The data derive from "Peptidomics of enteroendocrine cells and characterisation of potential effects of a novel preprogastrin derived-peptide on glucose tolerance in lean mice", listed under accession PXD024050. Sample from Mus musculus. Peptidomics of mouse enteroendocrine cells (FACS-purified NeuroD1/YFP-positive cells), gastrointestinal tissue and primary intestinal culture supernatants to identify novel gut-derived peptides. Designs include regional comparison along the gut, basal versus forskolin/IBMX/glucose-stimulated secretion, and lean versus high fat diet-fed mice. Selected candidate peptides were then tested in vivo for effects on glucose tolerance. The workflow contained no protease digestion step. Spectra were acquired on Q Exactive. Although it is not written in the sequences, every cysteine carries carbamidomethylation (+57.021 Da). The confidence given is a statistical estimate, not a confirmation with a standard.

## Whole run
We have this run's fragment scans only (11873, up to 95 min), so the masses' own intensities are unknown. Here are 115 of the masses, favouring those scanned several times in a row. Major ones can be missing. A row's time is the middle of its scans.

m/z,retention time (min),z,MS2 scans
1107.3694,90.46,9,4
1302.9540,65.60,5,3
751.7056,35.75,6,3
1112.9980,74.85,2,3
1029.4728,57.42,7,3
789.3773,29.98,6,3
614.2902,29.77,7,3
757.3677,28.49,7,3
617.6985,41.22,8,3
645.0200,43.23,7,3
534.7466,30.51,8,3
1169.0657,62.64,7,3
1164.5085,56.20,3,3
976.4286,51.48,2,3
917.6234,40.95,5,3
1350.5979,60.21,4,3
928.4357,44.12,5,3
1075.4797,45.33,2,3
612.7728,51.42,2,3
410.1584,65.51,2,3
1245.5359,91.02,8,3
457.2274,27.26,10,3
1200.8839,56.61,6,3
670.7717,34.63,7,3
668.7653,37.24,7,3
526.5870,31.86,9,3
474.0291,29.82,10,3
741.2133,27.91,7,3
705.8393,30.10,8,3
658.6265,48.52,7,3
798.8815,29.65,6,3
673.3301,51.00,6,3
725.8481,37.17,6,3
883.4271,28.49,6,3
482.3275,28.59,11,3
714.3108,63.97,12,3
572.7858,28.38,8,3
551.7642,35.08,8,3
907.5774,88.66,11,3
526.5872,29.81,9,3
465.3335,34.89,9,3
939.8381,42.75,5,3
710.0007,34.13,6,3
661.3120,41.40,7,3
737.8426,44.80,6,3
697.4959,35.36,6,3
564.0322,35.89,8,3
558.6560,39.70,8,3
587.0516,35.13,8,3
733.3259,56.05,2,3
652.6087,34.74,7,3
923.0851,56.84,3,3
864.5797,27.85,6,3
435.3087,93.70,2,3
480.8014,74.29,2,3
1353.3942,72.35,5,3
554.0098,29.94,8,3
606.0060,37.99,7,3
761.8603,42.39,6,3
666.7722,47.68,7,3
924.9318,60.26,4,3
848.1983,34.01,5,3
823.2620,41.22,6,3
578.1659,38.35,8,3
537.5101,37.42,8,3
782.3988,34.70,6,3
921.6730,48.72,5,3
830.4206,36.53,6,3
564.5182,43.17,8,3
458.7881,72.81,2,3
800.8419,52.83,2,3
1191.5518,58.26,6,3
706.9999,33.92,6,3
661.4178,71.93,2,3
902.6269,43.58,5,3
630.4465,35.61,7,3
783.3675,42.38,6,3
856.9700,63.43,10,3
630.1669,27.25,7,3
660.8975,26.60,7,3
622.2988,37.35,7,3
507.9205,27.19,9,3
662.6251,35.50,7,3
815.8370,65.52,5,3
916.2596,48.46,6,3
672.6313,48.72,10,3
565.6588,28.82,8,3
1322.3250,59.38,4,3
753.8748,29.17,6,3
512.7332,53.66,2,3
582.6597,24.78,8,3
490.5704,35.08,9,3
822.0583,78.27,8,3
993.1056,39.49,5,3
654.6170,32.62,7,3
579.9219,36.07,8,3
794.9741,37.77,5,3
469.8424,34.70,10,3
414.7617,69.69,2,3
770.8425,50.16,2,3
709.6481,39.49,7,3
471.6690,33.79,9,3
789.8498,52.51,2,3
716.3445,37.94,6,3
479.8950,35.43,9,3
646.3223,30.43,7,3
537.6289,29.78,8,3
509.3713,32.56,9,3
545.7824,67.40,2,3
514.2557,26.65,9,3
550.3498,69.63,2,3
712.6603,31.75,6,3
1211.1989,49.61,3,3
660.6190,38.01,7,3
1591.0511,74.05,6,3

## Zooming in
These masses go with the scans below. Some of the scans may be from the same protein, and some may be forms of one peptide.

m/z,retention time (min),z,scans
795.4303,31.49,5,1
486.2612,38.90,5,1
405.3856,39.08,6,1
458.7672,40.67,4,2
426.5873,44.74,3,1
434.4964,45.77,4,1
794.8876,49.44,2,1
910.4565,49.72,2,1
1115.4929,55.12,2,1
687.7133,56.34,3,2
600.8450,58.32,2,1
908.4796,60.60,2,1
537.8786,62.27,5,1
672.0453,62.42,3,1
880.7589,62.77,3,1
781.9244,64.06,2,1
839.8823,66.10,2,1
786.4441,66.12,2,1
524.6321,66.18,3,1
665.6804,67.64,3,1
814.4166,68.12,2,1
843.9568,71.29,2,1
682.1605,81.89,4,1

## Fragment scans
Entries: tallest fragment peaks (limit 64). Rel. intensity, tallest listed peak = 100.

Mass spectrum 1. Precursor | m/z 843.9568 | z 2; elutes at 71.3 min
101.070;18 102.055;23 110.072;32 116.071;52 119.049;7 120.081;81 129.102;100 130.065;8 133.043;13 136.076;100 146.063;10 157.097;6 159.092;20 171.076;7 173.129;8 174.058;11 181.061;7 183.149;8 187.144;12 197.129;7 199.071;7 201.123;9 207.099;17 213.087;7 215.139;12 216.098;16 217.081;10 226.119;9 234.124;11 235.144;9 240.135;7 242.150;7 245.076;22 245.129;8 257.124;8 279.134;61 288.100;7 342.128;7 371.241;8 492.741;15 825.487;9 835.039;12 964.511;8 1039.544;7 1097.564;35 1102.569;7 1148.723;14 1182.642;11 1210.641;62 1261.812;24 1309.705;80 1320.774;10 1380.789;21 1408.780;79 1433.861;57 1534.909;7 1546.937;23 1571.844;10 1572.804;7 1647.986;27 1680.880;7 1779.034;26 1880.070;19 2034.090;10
Assignments: 116.071 = y(1), 279.134 = y(2), 245.076 = b(2), 492.741 = b(10)^2+, 1097.564 = b(11), 1210.641 = b(12), 1309.705 = b(13), 1408.780 = b(14), 1571.844 = b(15), 217.081 = a(2), 1182.642 = a(12), 1380.789 = a(14), 242.150 = internal ALG, 102.055 = imm(E), 136.076 = imm(Y)
Suggested sequence: DEVGGEALGRLLVVYP
Est. probability: 90%
Other possibilities: -
From: Hemoglobin fetal subunit beta (P02081, Bos taurus) (or a close relative), a common contaminant

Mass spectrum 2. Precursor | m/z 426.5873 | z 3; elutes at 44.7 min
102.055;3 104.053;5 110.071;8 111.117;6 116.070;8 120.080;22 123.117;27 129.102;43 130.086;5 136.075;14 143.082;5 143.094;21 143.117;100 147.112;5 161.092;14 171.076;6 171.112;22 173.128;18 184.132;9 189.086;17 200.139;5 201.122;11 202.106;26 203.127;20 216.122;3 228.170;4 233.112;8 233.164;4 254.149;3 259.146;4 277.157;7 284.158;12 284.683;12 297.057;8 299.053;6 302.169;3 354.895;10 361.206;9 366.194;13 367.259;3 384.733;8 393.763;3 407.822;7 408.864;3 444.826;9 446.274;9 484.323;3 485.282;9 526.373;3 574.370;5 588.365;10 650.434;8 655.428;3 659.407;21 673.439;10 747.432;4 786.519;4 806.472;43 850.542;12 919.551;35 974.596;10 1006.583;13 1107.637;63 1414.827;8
Assignments: 233.112 = y(2), 361.206 = y(3), 588.365 = y(5), 659.407 = y(6), 806.472 = y(7), 919.551 = y(8), 1006.583 = y(9), 1107.637 = y(10), 171.112 = b(2), 254.149 = b(3)-H2O, 143.117 = a(2), 161.092 = internal TS-CO, 171.076 = internal TS-H2O, 173.128 = internal VT-CO, 189.086 = internal TS, 200.139 = internal AK, 201.122 = internal VT, 228.170 = internal KV, 284.158 = internal TSL-H2O, 302.169 = internal TSL, 446.274 = internal FAKV, 120.080 = imm(F)
Suggested sequence: AVTSLFAKVKVD
Est. probability: 99%
Other possibilities: -
From: Hemoglobin fetal subunit beta (P02081, Bos taurus) (or a close relative), a common contaminant

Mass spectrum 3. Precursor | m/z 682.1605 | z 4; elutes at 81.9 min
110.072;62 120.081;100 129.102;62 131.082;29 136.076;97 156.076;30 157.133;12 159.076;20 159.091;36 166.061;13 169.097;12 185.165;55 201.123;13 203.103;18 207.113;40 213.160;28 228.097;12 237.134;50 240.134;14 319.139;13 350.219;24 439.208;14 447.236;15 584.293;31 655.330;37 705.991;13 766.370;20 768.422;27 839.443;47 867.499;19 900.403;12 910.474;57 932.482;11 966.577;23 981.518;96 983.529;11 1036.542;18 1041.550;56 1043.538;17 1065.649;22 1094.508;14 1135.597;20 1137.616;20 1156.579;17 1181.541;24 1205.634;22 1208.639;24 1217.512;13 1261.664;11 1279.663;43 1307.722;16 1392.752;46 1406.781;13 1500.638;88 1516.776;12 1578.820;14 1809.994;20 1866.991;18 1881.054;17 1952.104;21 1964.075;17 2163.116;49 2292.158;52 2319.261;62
Assignments: no ion series assigned
Suggested sequence: unidentified

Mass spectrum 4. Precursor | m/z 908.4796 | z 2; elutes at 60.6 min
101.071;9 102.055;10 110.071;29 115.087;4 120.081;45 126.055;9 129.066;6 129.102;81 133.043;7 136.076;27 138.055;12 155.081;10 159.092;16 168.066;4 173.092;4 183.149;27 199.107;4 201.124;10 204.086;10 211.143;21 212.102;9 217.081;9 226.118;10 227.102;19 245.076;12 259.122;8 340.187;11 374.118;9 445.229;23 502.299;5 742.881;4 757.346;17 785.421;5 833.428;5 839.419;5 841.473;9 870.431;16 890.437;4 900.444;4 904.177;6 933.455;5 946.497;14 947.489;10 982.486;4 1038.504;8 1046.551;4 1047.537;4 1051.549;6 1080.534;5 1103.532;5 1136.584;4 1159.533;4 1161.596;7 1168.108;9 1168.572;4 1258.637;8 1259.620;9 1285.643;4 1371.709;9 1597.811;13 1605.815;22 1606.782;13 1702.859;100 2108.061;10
Assignments: 445.229 = y(4), 1605.815 = y(14), 1702.859 = y(15), 211.143 = b(2), 870.431 = b(8), 1371.709 = b(12), 1597.811 = b(14), 201.124 = y(2)-H2O, 183.149 = a(2), 340.187 = internal PEL, 502.299 = internal LYPK, 102.055 = imm(E), 136.076 = imm(Y)
Suggested sequence: LPPDGNLYPKLYPELS
Est. probability: 85%
Other possibilities: -
From: Syntenin-1 (Sdcbp, O08992)

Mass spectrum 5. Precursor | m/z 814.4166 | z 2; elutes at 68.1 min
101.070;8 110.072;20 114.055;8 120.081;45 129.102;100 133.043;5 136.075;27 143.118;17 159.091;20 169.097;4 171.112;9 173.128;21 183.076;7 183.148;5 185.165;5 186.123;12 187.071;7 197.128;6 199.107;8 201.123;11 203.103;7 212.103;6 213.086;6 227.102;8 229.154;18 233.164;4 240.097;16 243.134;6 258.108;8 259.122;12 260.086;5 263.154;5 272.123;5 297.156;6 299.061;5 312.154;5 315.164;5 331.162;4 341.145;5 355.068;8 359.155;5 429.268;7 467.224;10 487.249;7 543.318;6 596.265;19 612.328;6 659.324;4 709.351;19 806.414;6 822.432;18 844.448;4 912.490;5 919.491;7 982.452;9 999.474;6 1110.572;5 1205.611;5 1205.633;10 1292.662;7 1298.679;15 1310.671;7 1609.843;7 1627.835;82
Assignments: 806.414 = y(7), 919.491 = y(8), 1298.679 = y(11), 467.224 = b(4), 596.265 = b(5), 709.351 = b(6), 822.432 = b(7), 982.452 = b(8), 1110.572 = b(9), 612.328 = b(10)^2+, 1310.671 = b(11), 187.071 = y(2)-H2O, 213.086 = b(2)-H2O, 312.154 = b(3)-H2O, 1205.633 = b(10)-H2O, 1292.662 = b(11)-H2O, 203.103 = a(2), 1627.835 = precursor, 110.072 = imm(H), 133.043 = imm(C(cam))
Suggested sequence: (ac)-STVHEILCKLSLEG
Est. probability: 90%
Other possibilities: -
From: Annexin A2 (Anxa2, P07356)

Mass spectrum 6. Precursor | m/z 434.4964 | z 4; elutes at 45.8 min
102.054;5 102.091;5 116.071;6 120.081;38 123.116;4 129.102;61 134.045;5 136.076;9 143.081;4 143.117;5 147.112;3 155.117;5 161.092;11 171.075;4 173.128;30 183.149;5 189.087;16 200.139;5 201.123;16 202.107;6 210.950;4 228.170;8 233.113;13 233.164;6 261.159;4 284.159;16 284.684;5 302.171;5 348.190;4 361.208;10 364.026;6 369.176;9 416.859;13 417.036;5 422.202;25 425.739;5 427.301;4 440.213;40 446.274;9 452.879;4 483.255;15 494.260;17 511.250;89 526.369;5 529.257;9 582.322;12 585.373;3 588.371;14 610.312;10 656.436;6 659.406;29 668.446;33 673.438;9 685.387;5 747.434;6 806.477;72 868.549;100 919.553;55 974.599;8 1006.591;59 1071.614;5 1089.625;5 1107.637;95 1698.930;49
Relative to scan 2, the neutral mass is about 457.22 Da heavier. The peaks in common include scan 2's y(2), y(3), y(5), y(6), y(7), y(8), y(9) and y(10).
Assignments: 134.045 = y(1), 233.113 = y(2), 361.208 = y(3), 588.371 = y(5), 659.406 = y(6), 806.477 = y(7), 919.553 = y(8), 1006.591 = y(9), 1107.637 = y(10), 529.257 = b(5), 1089.625 = y(10)-H2O, 369.176 = b(3)-H2O, 440.213 = b(4)-H2O, 511.250 = b(5)-H2O, 610.312 = b(6)-H2O, 102.054 = a(1), 143.081 = internal AA, 161.092 = internal TS-CO, 171.075 = internal TS-H2O, 173.128 = internal VT-CO, 189.087 = internal TS, 200.139 = internal KA, 201.123 = internal VT, 228.170 = internal KV, 233.164 = internal LF-CO, 261.159 = internal LF, 284.159 = internal TSL-H2O, 302.171 = internal TSL, 348.190 = internal SLF, 427.301 = internal AKVK, 446.274 = internal FAKV, 120.081 = imm(F)
Suggested sequence: EEKAAVTSLFAKVKVD
Est. probability: 99%
Other possibilities: -
From: Hemoglobin fetal subunit beta (P02081, Bos taurus) (or a close relative), a common contaminant

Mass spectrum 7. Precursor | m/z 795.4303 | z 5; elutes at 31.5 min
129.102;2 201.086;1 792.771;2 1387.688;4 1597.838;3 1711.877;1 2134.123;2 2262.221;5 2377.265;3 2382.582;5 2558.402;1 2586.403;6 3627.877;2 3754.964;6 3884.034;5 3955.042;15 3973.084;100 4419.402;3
Assignments: no ion series assigned
Suggested sequence: not identified

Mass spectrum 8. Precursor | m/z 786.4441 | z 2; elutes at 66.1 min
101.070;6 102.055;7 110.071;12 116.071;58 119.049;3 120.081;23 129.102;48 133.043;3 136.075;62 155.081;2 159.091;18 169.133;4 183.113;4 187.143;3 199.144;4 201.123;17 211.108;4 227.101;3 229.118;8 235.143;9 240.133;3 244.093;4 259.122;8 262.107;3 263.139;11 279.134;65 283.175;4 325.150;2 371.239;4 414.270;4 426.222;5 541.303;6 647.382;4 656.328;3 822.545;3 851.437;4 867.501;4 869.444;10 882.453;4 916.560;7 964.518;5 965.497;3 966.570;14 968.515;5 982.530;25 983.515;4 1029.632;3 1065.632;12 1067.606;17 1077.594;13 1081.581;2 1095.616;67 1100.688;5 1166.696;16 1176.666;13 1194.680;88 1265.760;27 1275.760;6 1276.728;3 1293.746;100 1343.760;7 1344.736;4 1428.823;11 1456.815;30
Relative to scan 1, the neutral mass is about 115.03 Da lighter. Recurring here: that scan's y(1) and y(2). Moved by the same mass: that scan's b(11) to 982.530 (b(10) here), b(12) to 1095.616 (b(11) here), b(13) to 1194.680 (b(12) here), b(14) to 1293.746 (b(13) here), b(15) to 1456.815 (b(14) here).
Assignments: 116.071 = y(1), 279.134 = y(2), 916.560 = y(8), 1029.632 = y(9), 1100.688 = y(10), 1343.760 = y(13), 229.118 = b(2), 656.328 = b(7), 869.444 = b(9), 982.530 = b(10), 1095.616 = b(11), 1194.680 = b(12), 1293.746 = b(13), 647.382 = b(13)^2+, 1456.815 = b(14), 211.108 = b(2)-H2O, 325.150 = b(4)-H2O, 851.437 = b(9)-H2O, 426.222 = b(9)-H2O^2+, 964.518 = b(10)-H2O, 965.497 = b(10)-NH3, 1077.594 = b(11)-H2O, 1176.666 = b(12)-H2O, 1276.728 = b(13)-NH3, 102.055 = a(1), 201.123 = a(2), 1265.760 = a(13), 1428.823 = a(14), 199.144 = internal VV, 235.143 = internal VY-CO, 244.093 = internal GGE, 263.139 = internal VY, 136.075 = imm(Y)
Suggested sequence: EVGGEALGRLLVVYP
Est. probability: 99%
Other possibilities: -
From: Hemoglobin fetal subunit beta (P02081, Bos taurus) (or a close relative), a common contaminant

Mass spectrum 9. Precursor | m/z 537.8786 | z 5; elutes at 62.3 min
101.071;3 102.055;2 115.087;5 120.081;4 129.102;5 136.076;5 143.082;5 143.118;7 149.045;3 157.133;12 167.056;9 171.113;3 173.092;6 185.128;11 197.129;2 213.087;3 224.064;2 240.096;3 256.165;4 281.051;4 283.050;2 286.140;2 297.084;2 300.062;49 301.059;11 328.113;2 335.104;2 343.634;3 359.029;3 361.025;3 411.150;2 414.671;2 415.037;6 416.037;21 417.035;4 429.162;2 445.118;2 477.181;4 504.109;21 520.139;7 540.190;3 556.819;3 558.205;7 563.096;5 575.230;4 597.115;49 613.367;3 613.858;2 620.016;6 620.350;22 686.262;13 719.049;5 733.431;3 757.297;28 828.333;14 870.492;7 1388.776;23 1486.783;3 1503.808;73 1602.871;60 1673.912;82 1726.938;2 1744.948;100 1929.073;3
Assignments: 620.350 = y(5), 733.431 = y(6), 870.492 = y(7), 556.819 = y(9)^2+, 613.367 = y(10)^2+, 1388.776 = y(11), 1503.808 = y(12), 1602.871 = y(13), 1673.912 = y(14), 1744.948 = y(15), 620.016 = y(16)^3+, 1929.073 = y(17), 213.087 = b(2), 328.113 = b(3), 429.162 = b(4), 558.205 = b(5), 686.262 = b(6), 757.297 = b(7), 828.333 = b(8), 129.102 = y(1)-H2O, 1486.783 = y(12)-NH3, 1726.938 = y(15)-H2O, 411.150 = b(4)-H2O, 540.190 = b(5)-H2O, 115.087 = internal AA-CO, 143.082 = internal AA, 143.118 = internal AV-CO, 157.133 = internal AL-CO, 171.113 = internal AV, 185.128 = internal AL, 256.165 = internal AAL, 286.140 = internal AVD, 101.071 = imm(Q), 102.055 = imm(E), 136.076 = imm(Y)
Suggested sequence: DPDTEQAALAAVDYINKHLPRGYK
Est. probability: 98%
Other possibilities: -
From: Alpha-2-HS-glycoprotein (AHSG, P12763, Bos taurus), a common contaminant

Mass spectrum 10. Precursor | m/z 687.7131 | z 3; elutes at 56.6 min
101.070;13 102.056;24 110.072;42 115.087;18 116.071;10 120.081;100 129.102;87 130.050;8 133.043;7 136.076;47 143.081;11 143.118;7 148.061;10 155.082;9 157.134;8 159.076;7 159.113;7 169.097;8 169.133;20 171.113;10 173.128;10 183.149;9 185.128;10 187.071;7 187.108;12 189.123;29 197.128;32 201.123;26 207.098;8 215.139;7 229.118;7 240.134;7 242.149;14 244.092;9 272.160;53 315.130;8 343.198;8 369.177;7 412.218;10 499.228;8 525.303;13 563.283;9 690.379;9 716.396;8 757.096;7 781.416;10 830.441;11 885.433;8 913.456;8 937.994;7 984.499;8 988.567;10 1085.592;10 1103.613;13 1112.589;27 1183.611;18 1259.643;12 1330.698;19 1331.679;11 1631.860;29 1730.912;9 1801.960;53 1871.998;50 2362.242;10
Assignments: 189.123 = y(2), 143.081 = b(2), 242.149 = b(3), 343.198 = b(4), 690.379 = b(7), 988.567 = b(10), 1801.960 = b(18), 171.113 = y(2)-H2O, 412.218 = b(5)-H2O, 525.303 = b(6)-H2O, 115.087 = a(2), 244.092 = internal GGE, 272.160 = internal AVT, 315.130 = internal GGEA, 102.056 = imm(E), 120.081 = imm(F)
Suggested sequence: AAVTSLFAKVKVDEVGGEALG
Est. probability: 90%
Other possibilities: -
From: Hemoglobin fetal subunit beta (P02081, Bos taurus) (or a close relative), a common contaminant

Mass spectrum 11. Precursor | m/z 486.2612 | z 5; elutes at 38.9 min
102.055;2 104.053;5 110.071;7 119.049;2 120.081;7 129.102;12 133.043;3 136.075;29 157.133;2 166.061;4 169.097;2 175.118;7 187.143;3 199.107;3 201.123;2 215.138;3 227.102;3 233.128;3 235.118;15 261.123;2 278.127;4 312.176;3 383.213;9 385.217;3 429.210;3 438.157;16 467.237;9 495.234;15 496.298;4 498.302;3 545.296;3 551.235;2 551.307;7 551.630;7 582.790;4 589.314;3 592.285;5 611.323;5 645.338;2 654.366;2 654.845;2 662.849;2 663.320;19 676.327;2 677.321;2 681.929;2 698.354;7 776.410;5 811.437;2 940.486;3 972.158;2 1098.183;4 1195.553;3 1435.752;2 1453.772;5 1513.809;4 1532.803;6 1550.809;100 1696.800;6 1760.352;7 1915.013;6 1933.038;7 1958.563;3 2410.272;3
Assignments: 175.118 = y(1), 312.176 = y(2), 383.213 = y(3), 496.298 = y(4), 611.323 = y(5), 698.354 = y(6), 811.437 = y(7), 940.486 = y(8), 1453.772 = y(12), 1550.809 = y(13), 1933.038 = y(17), 235.118 = b(2), 495.234 = b(4), 592.285 = b(5), 663.320 = b(6), 776.410 = b(7), 1435.752 = y(12)-H2O, 1532.803 = y(13)-H2O, 1915.013 = y(17)-H2O, 467.237 = a(4), 169.097 = internal PA, 187.143 = internal LT-CO, 199.107 = internal TP, 201.123 = internal LS, 215.138 = internal LT, 227.102 = internal PE, 233.128 = internal PY-CO, 261.123 = internal PY, 429.210 = internal PYPA, 102.055 = imm(E), 110.071 = imm(H), 136.075 = imm(Y)
Suggested sequence: PHPYPALTPEQKKELSDIAHR
Est. probability: 99%
Other possibilities: -
From: Fructose-bisphosphate aldolase A (Aldoa, P05064)

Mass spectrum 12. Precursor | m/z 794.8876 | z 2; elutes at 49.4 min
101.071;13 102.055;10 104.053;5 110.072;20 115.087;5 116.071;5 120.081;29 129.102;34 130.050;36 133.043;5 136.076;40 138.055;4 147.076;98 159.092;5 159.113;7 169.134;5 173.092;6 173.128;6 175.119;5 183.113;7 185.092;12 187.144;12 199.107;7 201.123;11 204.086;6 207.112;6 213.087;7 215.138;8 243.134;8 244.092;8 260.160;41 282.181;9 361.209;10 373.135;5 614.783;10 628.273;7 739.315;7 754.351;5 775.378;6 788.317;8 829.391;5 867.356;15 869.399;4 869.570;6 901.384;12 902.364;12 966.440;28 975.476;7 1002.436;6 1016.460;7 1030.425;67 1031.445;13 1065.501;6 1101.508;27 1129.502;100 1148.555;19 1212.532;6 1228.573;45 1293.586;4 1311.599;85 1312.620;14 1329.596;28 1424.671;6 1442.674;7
Assignments: 147.076 = y(1), 260.160 = y(2), 361.209 = y(3), 628.273 = b(5), 788.317 = b(6), 901.384 = b(7), 1030.425 = b(8), 1129.502 = b(9), 1228.573 = b(10), 614.783 = b(10)^2+, 1329.596 = b(11), 1442.674 = b(12), 130.050 = y(1)-NH3, 243.134 = y(2)-NH3, 1311.599 = b(11)-H2O, 1424.671 = b(12)-H2O, 1002.436 = a(8), 1101.508 = a(9), 173.128 = internal VT-CO, 183.113 = internal VT-H2O, 187.144 = internal TL-CO, 199.107 = internal PT, 201.123 = internal VT, 215.138 = internal TL, 101.071 = imm(Q), 102.055 = imm(E), 110.072 = imm(H), 133.043 = imm(C(cam)), 136.076 = imm(Y)
Suggested sequence: YPTEHCIEVVTLQ
Est. probability: 99%
Other possibilities: -
From: Urokinase plasminogen activator surface receptor (Plaur, P35456)

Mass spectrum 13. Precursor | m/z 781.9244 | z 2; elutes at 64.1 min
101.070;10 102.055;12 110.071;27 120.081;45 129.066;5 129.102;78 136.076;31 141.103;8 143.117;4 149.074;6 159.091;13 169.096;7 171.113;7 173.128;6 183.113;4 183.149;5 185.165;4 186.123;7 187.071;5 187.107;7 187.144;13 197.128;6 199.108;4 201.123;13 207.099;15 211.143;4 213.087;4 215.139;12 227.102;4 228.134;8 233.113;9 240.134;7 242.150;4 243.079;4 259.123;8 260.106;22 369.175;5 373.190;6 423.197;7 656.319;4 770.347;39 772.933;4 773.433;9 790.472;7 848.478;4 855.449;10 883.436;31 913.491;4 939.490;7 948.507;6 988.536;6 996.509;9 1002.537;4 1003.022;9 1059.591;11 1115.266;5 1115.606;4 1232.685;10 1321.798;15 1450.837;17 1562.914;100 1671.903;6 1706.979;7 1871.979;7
Assignments: 207.099 = y(2), 855.449 = b(8), 1002.537 = b(9), 1115.606 = b(10), 240.134 = b(2)-H2O, 369.175 = b(3)-NH3, 772.933 = precursor-H2O^2+, 101.070 = imm(Q), 102.055 = imm(E), 120.081 = imm(F)
Suggested sequence: KEQDGLIAFLQLTS
Est. probability: 90%
Other possibilities: -
From: MKIAA0225 protein (Nup205, Q6ZQG1)

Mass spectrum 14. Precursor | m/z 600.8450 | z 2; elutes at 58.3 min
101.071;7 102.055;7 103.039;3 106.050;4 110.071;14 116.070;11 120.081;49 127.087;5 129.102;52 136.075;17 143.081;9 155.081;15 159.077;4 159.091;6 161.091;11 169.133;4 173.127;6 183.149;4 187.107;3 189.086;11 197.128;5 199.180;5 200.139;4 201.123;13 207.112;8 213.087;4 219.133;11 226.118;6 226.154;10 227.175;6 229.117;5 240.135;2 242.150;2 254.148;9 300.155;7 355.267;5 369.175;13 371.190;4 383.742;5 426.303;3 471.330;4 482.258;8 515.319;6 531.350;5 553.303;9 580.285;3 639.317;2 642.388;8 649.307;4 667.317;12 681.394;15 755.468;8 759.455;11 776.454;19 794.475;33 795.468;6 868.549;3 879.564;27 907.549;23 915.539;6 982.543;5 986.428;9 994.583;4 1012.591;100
Assignments: 106.050 = y(1), 219.133 = y(2), 531.350 = y(5), 759.455 = y(7), 915.539 = y(9), 1012.591 = y(10), 189.086 = b(2), 982.543 = b(10), 201.123 = y(2)-H2O, 994.583 = y(10)-H2O, 161.091 = a(2), 254.148 = internal PGV, 300.155 = internal DLA, 355.267 = internal KIL, 369.175 = internal PGVD, 426.303 = internal LAKI, 482.258 = internal PGVDL
Suggested sequence: STPGVDLAKILS
Est. probability: 99%
Other possibilities: -
From: Keratin, type I cytoskeletal 19 (Krt19, P19001) (or a close relative)

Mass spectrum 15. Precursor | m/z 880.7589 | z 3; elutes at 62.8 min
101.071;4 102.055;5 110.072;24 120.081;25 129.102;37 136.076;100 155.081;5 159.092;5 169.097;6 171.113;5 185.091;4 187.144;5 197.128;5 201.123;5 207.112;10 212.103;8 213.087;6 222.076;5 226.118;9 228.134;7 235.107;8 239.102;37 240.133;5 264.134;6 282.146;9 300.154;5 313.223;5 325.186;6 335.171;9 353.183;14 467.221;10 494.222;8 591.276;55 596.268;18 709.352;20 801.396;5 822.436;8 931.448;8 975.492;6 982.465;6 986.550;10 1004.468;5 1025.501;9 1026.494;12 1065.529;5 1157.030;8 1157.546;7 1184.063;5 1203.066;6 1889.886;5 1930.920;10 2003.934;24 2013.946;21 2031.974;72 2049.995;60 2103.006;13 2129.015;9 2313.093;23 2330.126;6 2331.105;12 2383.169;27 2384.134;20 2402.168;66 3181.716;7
Relative to scan 5, this peptide measures about 1012.44 Da heavier. Recurring here: scan 5's b(4), b(5), b(6), b(7) and b(8).
Assignments: 239.102 = y(2), 494.222 = y(5), 591.276 = y(6), 467.221 = b(4), 596.268 = b(5), 709.352 = b(6), 822.436 = b(7), 982.465 = b(8), 931.448 = b(16)^2+, 2049.995 = b(18), 1025.501 = b(18)^2+, 2331.105 = b(21), 2402.168 = b(22), 213.087 = b(2)-H2O, 1930.920 = b(17)-H2O, 2031.974 = b(18)-H2O, 2129.015 = b(19)-H2O, 2313.093 = b(21)-H2O, 1157.546 = b(21)-NH3^2+, 2384.134 = b(22)-H2O, 102.055 = a(1), 185.091 = internal PS, 201.123 = internal TV, 207.112 = internal AY-CO, 235.107 = internal AY, 264.134 = internal PPS-H2O, 282.146 = internal PPS, 300.154 = internal LEG, 353.183 = internal PPSA, 110.072 = imm(H), 136.076 = imm(Y)
Suggested sequence: (ac)-STVHEILCKLSLEGDHSTPPSAYG
Est. probability: 90%
Other possibilities: -
From: Annexin A2 (Anxa2, P07356)

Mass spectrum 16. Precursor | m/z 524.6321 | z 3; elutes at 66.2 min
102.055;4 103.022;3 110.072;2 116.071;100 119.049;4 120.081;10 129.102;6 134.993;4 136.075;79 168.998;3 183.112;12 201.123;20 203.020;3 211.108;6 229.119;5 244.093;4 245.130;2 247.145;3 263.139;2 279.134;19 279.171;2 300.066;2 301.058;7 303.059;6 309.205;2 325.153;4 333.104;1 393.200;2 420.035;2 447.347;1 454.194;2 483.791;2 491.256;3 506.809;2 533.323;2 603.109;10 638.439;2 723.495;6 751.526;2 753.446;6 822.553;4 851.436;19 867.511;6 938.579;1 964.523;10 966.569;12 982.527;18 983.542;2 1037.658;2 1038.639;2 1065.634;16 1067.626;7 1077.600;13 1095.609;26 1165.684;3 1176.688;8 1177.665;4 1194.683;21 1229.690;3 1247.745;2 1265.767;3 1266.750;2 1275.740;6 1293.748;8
The same neutral mass as scan 8, at another charge and at about the same time. The peaks in common include that scan's b(2), b(10), b(11), b(12), b(13), y(1) and y(2).
Assignments: 116.071 = y(1), 279.134 = y(2), 229.119 = b(2), 982.527 = b(10), 1095.609 = b(11), 1194.683 = b(12), 1293.748 = b(13), 506.809 = y(9)-NH3^2+, 211.108 = b(2)-H2O, 325.153 = b(4)-H2O, 454.194 = b(5)-H2O, 851.436 = b(9)-H2O, 964.523 = b(10)-H2O, 1077.600 = b(11)-H2O, 1176.688 = b(12)-H2O, 1177.665 = b(12)-NH3, 1275.740 = b(13)-H2O, 102.055 = a(1), 201.123 = a(2), 1067.626 = a(11), 244.093 = internal GGE, 263.139 = internal VY, 136.075 = imm(Y)
Suggested sequence: EVGGEALGRLLVVYP
Est. probability: 90%
Other possibilities: -
From: Hemoglobin fetal subunit beta (P02081, Bos taurus) (or a close relative), a common contaminant

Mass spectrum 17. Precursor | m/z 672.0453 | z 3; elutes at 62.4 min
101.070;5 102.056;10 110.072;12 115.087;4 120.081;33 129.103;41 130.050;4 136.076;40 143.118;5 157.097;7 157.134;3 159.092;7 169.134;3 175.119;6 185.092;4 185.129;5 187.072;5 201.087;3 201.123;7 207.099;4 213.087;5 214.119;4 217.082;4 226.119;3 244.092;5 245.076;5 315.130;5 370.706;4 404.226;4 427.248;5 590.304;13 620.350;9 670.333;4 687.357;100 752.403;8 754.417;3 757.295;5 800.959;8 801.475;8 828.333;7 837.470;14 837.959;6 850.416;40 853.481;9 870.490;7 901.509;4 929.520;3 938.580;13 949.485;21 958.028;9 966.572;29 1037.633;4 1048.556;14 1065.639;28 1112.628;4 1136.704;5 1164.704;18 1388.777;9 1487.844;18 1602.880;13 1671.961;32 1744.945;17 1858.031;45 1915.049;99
Assignments: 175.119 = y(1), 404.226 = y(3), 590.304 = y(4), 687.357 = y(5), 850.416 = y(6), 949.485 = y(7), 1048.556 = y(8), 1487.844 = y(12), 1671.961 = y(14), 1858.031 = y(16), 929.520 = y(16)^2+, 1915.049 = y(17), 958.028 = y(17)^2+, 157.097 = b(2), 214.119 = b(3), 370.706 = b(8)^2+, 853.481 = b(9), 427.248 = b(9)^2+, 966.572 = b(10), 1065.639 = b(11), 1164.704 = b(12), 670.333 = y(5)-NH3, 129.103 = a(2), 938.580 = a(10), 157.134 = internal AL-CO, 185.129 = internal AL, 187.072 = internal GE, 201.087 = internal EA, 244.092 = internal GGE, 315.130 = internal GGEA, 101.070 = imm(Q), 102.056 = imm(E), 136.076 = imm(Y), 159.092 = imm(W)
Suggested sequence: VGGEALGRLLVVYPWTQR
Est. probability: 99%
Other possibilities: -
From: Hemoglobin fetal subunit beta (P02081, Bos taurus) (or a close relative), a common contaminant

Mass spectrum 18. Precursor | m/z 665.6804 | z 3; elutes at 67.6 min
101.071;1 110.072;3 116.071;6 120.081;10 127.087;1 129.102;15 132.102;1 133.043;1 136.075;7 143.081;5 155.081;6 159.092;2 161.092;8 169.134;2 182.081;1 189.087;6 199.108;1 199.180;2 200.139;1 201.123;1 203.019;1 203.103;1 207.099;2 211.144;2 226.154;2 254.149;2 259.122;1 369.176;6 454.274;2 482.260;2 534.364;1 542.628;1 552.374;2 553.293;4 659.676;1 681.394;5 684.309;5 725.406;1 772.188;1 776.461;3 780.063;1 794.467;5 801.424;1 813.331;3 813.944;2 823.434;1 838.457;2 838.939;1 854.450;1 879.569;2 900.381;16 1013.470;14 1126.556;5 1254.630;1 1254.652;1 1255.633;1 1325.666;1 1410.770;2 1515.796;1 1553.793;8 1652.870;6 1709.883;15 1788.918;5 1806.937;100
Against scan 14, the neutral mass is about 794.34 Da heavier. Shared peaks include scan 14's b(2). Shifted by that mass: scan 14's y(1) to 900.381 (y(7) here), y(2) to 1013.470 (y(8) here), y(7) to 1553.793 (y(13) here), y(9) to 1709.883 (y(15) here), y(10) to 1806.937 (y(16) here).
Assignments: 182.081 = y(1), 684.309 = y(5), 900.381 = y(7), 1013.470 = y(8), 1126.556 = y(9), 1254.652 = y(10), 1553.793 = y(13), 1652.870 = y(14), 1709.883 = y(15), 1806.937 = y(16), 189.087 = b(2), 1788.918 = y(16)-H2O, 161.092 = a(2), 659.676 = precursor-H2O^3+, 127.087 = internal PG-CO, 155.081 = internal PG, 199.108 = internal TP, 200.139 = internal AK, 201.123 = internal LS, 254.149 = internal PGV, 369.176 = internal PGVD, 482.260 = internal PGVDL, 553.293 = internal PGVDLA, 101.071 = imm(Q), 136.075 = imm(Y)
Suggested sequence: STPGVDLAKILSEMRSQY
Est. probability: 99%
Other possibilities: -
From: Keratin, type I cytoskeletal 19 (Krt19, P19001) (or a close relative)

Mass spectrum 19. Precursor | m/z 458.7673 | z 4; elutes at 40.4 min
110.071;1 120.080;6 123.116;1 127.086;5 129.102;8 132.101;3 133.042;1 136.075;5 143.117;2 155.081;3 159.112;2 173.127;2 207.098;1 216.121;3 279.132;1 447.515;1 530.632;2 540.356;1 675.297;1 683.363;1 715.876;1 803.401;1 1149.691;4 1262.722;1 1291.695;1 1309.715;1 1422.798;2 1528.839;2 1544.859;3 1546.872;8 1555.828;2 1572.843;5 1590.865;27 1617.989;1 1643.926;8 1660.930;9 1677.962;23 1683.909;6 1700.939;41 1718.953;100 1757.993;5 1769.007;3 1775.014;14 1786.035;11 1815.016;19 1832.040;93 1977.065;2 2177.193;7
Assignments: 132.101 = y(1), 1149.691 = y(9), 1309.715 = y(10), 1422.798 = y(11), 1677.962 = y(13), 1775.014 = y(14), 155.081 = b(2), 683.363 = b(6), 1262.722 = b(11), 1572.843 = b(13), 1700.939 = b(14), 1660.930 = y(13)-NH3, 1757.993 = y(14)-NH3, 1555.828 = b(13)-NH3, 1683.909 = b(14)-NH3, 127.086 = a(2), 1544.859 = a(13), 1832.040 = precursor, 120.080 = imm(F), 133.042 = imm(C(cam)), 136.075 = imm(Y)
Suggested sequence: GPVRLCPGRIRYFKI
Est. probability: 99%
Other possibilities: -
From: Alpha-2-HS-glycoprotein (AHSG, P12763, Bos taurus), a common contaminant

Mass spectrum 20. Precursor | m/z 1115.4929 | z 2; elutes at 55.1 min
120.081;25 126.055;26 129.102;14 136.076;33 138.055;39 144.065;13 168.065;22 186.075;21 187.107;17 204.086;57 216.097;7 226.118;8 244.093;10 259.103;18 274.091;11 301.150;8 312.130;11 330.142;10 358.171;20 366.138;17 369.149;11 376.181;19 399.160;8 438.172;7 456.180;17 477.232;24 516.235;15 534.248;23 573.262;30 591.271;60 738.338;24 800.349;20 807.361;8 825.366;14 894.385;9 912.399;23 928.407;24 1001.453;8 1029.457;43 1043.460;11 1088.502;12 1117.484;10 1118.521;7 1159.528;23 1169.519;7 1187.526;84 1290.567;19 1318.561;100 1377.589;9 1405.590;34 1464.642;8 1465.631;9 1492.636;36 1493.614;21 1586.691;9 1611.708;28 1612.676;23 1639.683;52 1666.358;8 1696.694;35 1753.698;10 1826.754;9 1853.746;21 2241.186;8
Assignments: 376.181 = y(5), 477.232 = y(6), 534.248 = y(7), 591.271 = y(8), 738.338 = y(9), 825.366 = y(10), 912.399 = y(11), 1043.460 = y(12), 1586.691 = y(17), 144.065 = b(1), 800.349 = b(6), 928.407 = b(7), 1029.457 = b(8), 1187.526 = b(10), 1318.561 = b(11), 1405.590 = b(12), 1492.636 = b(13), 1639.683 = b(14), 1696.694 = b(15), 187.107 = y(2)-H2O, 301.150 = y(4)-H2O, 358.171 = y(5)-H2O, 516.235 = y(7)-H2O, 573.262 = y(8)-H2O, 807.361 = y(10)-H2O, 894.385 = y(11)-H2O, 1169.519 = b(10)-H2O, 1159.528 = a(10), 1290.567 = a(11), 1464.642 = a(13), 1611.708 = a(14), 216.097 = internal GGT, 259.103 = internal GGGS, 120.081 = imm(F), 136.076 = imm(Y)
Suggested sequence: (ac)-TSYSYRQTSAMSSFGGTGGGSV
Est. probability: 99%
Other possibilities: -
From: Keratin, type I cytoskeletal 19 (Krt19, P19001) (or a close relative)

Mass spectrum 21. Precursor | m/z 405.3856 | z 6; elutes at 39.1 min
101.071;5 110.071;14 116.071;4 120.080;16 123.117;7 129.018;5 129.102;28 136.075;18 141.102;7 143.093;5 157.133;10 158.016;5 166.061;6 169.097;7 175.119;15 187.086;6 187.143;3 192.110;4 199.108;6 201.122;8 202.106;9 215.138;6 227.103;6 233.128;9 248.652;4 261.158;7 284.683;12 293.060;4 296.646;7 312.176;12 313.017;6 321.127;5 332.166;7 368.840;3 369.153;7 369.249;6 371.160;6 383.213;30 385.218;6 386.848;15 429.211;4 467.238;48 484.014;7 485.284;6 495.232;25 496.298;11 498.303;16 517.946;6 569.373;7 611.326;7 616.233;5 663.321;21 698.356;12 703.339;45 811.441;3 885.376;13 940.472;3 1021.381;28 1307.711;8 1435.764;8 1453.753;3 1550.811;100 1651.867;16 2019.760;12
Same neutral mass as scan 11, at another charge and at about the same time. Recurring here: that scan's y(3), y(4), y(5), y(6), y(7), y(8), y(12) and y(13).
Assignments: 175.119 = y(1), 312.176 = y(2), 383.213 = y(3), 192.110 = y(3)^2+, 496.298 = y(4), 248.652 = y(4)^2+, 611.326 = y(5), 698.356 = y(6), 811.441 = y(7), 940.472 = y(8), 1453.753 = y(12), 1550.811 = y(13), 1651.867 = y(14), 332.166 = b(3), 495.232 = b(4), 296.646 = b(5)^2+, 663.321 = b(6), 1307.711 = y(11)-NH3, 1435.764 = y(12)-H2O, 467.238 = a(4), 141.102 = internal PA-CO, 169.097 = internal PA, 187.143 = internal LT-CO, 199.108 = internal TP, 201.122 = internal LS, 215.138 = internal LT, 227.103 = internal PE, 429.211 = internal PYPA, 101.071 = imm(Q), 110.071 = imm(H), 136.075 = imm(Y)
Suggested sequence: PHPYPALTPEQKKELSDIAHR
Est. probability: 98%
Other possibilities: -
From: Fructose-bisphosphate aldolase A (Aldoa, P05064)

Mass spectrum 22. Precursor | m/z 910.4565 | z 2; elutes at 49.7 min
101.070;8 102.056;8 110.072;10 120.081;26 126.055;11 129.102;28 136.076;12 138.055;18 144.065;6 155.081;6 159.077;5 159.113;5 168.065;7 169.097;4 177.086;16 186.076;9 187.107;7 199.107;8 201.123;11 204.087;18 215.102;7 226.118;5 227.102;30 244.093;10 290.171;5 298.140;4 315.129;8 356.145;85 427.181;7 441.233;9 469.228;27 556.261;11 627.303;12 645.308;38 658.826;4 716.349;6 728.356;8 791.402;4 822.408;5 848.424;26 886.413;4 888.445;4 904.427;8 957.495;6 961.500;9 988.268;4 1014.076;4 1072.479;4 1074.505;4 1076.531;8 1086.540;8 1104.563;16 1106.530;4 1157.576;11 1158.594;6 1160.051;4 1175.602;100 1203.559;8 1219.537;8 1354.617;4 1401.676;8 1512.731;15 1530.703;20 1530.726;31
Assignments: 177.086 = y(2), 290.171 = y(3), 645.308 = y(6), 716.349 = y(7), 215.102 = b(2), 627.303 = b(7), 728.356 = b(8), 957.495 = b(10), 1104.563 = b(11), 1175.602 = b(12), 1530.726 = b(15), 822.408 = b(16)^2+, 159.077 = y(2)-H2O, 1512.731 = b(15)-H2O, 187.107 = a(2), 169.097 = internal AP, 199.107 = internal PE-CO, 201.123 = internal IS, 227.102 = internal PE, 298.140 = internal APE, 356.145 = internal PEE, 427.181 = internal APEE, 469.228 = internal PEEI, 556.261 = internal PEEIS, 101.070 = imm(Q), 102.056 = imm(E), 120.081 = imm(F)
Suggested sequence: VDIGGGQTKTFAPEEISA
Est. probability: 99%
Other possibilities: -
From: Endoplasmic reticulum chaperone BiP (Hspa5, P20029)

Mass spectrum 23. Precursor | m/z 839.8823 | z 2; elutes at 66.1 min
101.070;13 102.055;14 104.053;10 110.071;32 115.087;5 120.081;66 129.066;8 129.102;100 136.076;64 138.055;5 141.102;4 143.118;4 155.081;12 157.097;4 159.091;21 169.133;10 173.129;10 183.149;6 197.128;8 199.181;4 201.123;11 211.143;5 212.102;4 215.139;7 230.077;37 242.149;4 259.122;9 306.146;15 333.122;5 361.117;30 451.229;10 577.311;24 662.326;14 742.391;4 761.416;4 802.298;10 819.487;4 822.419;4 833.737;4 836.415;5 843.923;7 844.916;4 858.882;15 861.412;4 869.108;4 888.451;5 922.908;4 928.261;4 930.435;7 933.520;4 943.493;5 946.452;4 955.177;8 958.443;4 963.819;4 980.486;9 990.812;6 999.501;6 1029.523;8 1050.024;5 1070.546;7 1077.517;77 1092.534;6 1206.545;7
Assignments: no ion series assigned
Suggested sequence: unidentified

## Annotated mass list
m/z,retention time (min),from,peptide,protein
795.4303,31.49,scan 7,unknown,-
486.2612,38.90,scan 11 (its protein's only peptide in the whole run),PHPYPALTPEQKKELSDIAHR,Aldoa (rests on one peptide)
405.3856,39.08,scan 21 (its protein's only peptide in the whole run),PHPYPALTPEQKKELSDIAHR,Aldoa (rests on one peptide)
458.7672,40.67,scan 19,GPVRLCPGRIRYFKI,"AHSG of Bos taurus, a contaminant"
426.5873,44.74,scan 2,AVTSLFAKVKVD,"Hemoglobin fetal subunit beta (P02081) of Bos taurus (or a close relative), a contaminant"
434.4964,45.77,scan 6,EEKAAVTSLFAKVKVD,"Hemoglobin fetal subunit beta (P02081) of Bos taurus (or a close relative), a contaminant"
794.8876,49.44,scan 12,YPTEHCIEVVTLQ,Plaur
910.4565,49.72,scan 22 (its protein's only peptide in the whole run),VDIGGGQTKTFAPEEISA,Hspa5 (rests on one peptide)
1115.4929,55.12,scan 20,(ac)-TSYSYRQTSAMSSFGGTGGGSV,Krt19 (or a close relative)
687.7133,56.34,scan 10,AAVTSLFAKVKVDEVGGEALG,"Hemoglobin fetal subunit beta (P02081) of Bos taurus (or a close relative), a contaminant"
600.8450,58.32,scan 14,STPGVDLAKILS,Krt19 (or a close relative)
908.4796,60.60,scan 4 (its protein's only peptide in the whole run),LPPDGNLYPKLYPELS,Sdcbp (rests on one peptide)
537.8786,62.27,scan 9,DPDTEQAALAAVDYINKHLPRGYK,"AHSG of Bos taurus, a contaminant"
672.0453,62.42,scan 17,VGGEALGRLLVVYPWTQR,"Hemoglobin fetal subunit beta (P02081) of Bos taurus (or a close relative), a contaminant"
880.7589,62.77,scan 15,(ac)-STVHEILCKLSLEGDHSTPPSAYG,Anxa2
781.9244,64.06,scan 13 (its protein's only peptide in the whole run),KEQDGLIAFLQLTS,Nup205 (rests on one peptide)
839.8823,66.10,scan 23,unknown,-
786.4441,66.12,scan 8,EVGGEALGRLLVVYP,"Hemoglobin fetal subunit beta (P02081) of Bos taurus (or a close relative), a contaminant"
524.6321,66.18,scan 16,EVGGEALGRLLVVYP,"Hemoglobin fetal subunit beta (P02081) of Bos taurus (or a close relative), a contaminant"
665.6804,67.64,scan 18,STPGVDLAKILSEMRSQY,Krt19 (or a close relative)
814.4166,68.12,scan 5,(ac)-STVHEILCKLSLEG,Anxa2
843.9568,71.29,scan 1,DEVGGEALGRLLVVYP,"Hemoglobin fetal subunit beta (P02081) of Bos taurus (or a close relative), a contaminant"
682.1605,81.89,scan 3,unknown,-

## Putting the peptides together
- Scans 1, 2, 6, 8, 10, 16 and 17: 6 peptides of Hemoglobin fetal subunit beta (P02081, Bos taurus), a common contaminant. These scans cover residues 5-39 of its 145 residues. 3 of the peptides could also come from a close relative.
- Scans 5 and 15: 2 peptides of Annexin A2 (Anxa2, P07356). These scans cover residues 2-25 of its 339 residues.
- Scans 9 and 19: 2 peptides of Alpha-2-HS-glycoprotein (AHSG, P12763, Bos taurus), a common contaminant. These scans cover residues 34-57 and 345-359 of its 359 residues.
- Scans 14, 18 and 20: 3 peptides of Keratin, type I cytoskeletal 19 (Krt19, P19001). These scans cover residues 2-23 and 242-259 of its 403 residues.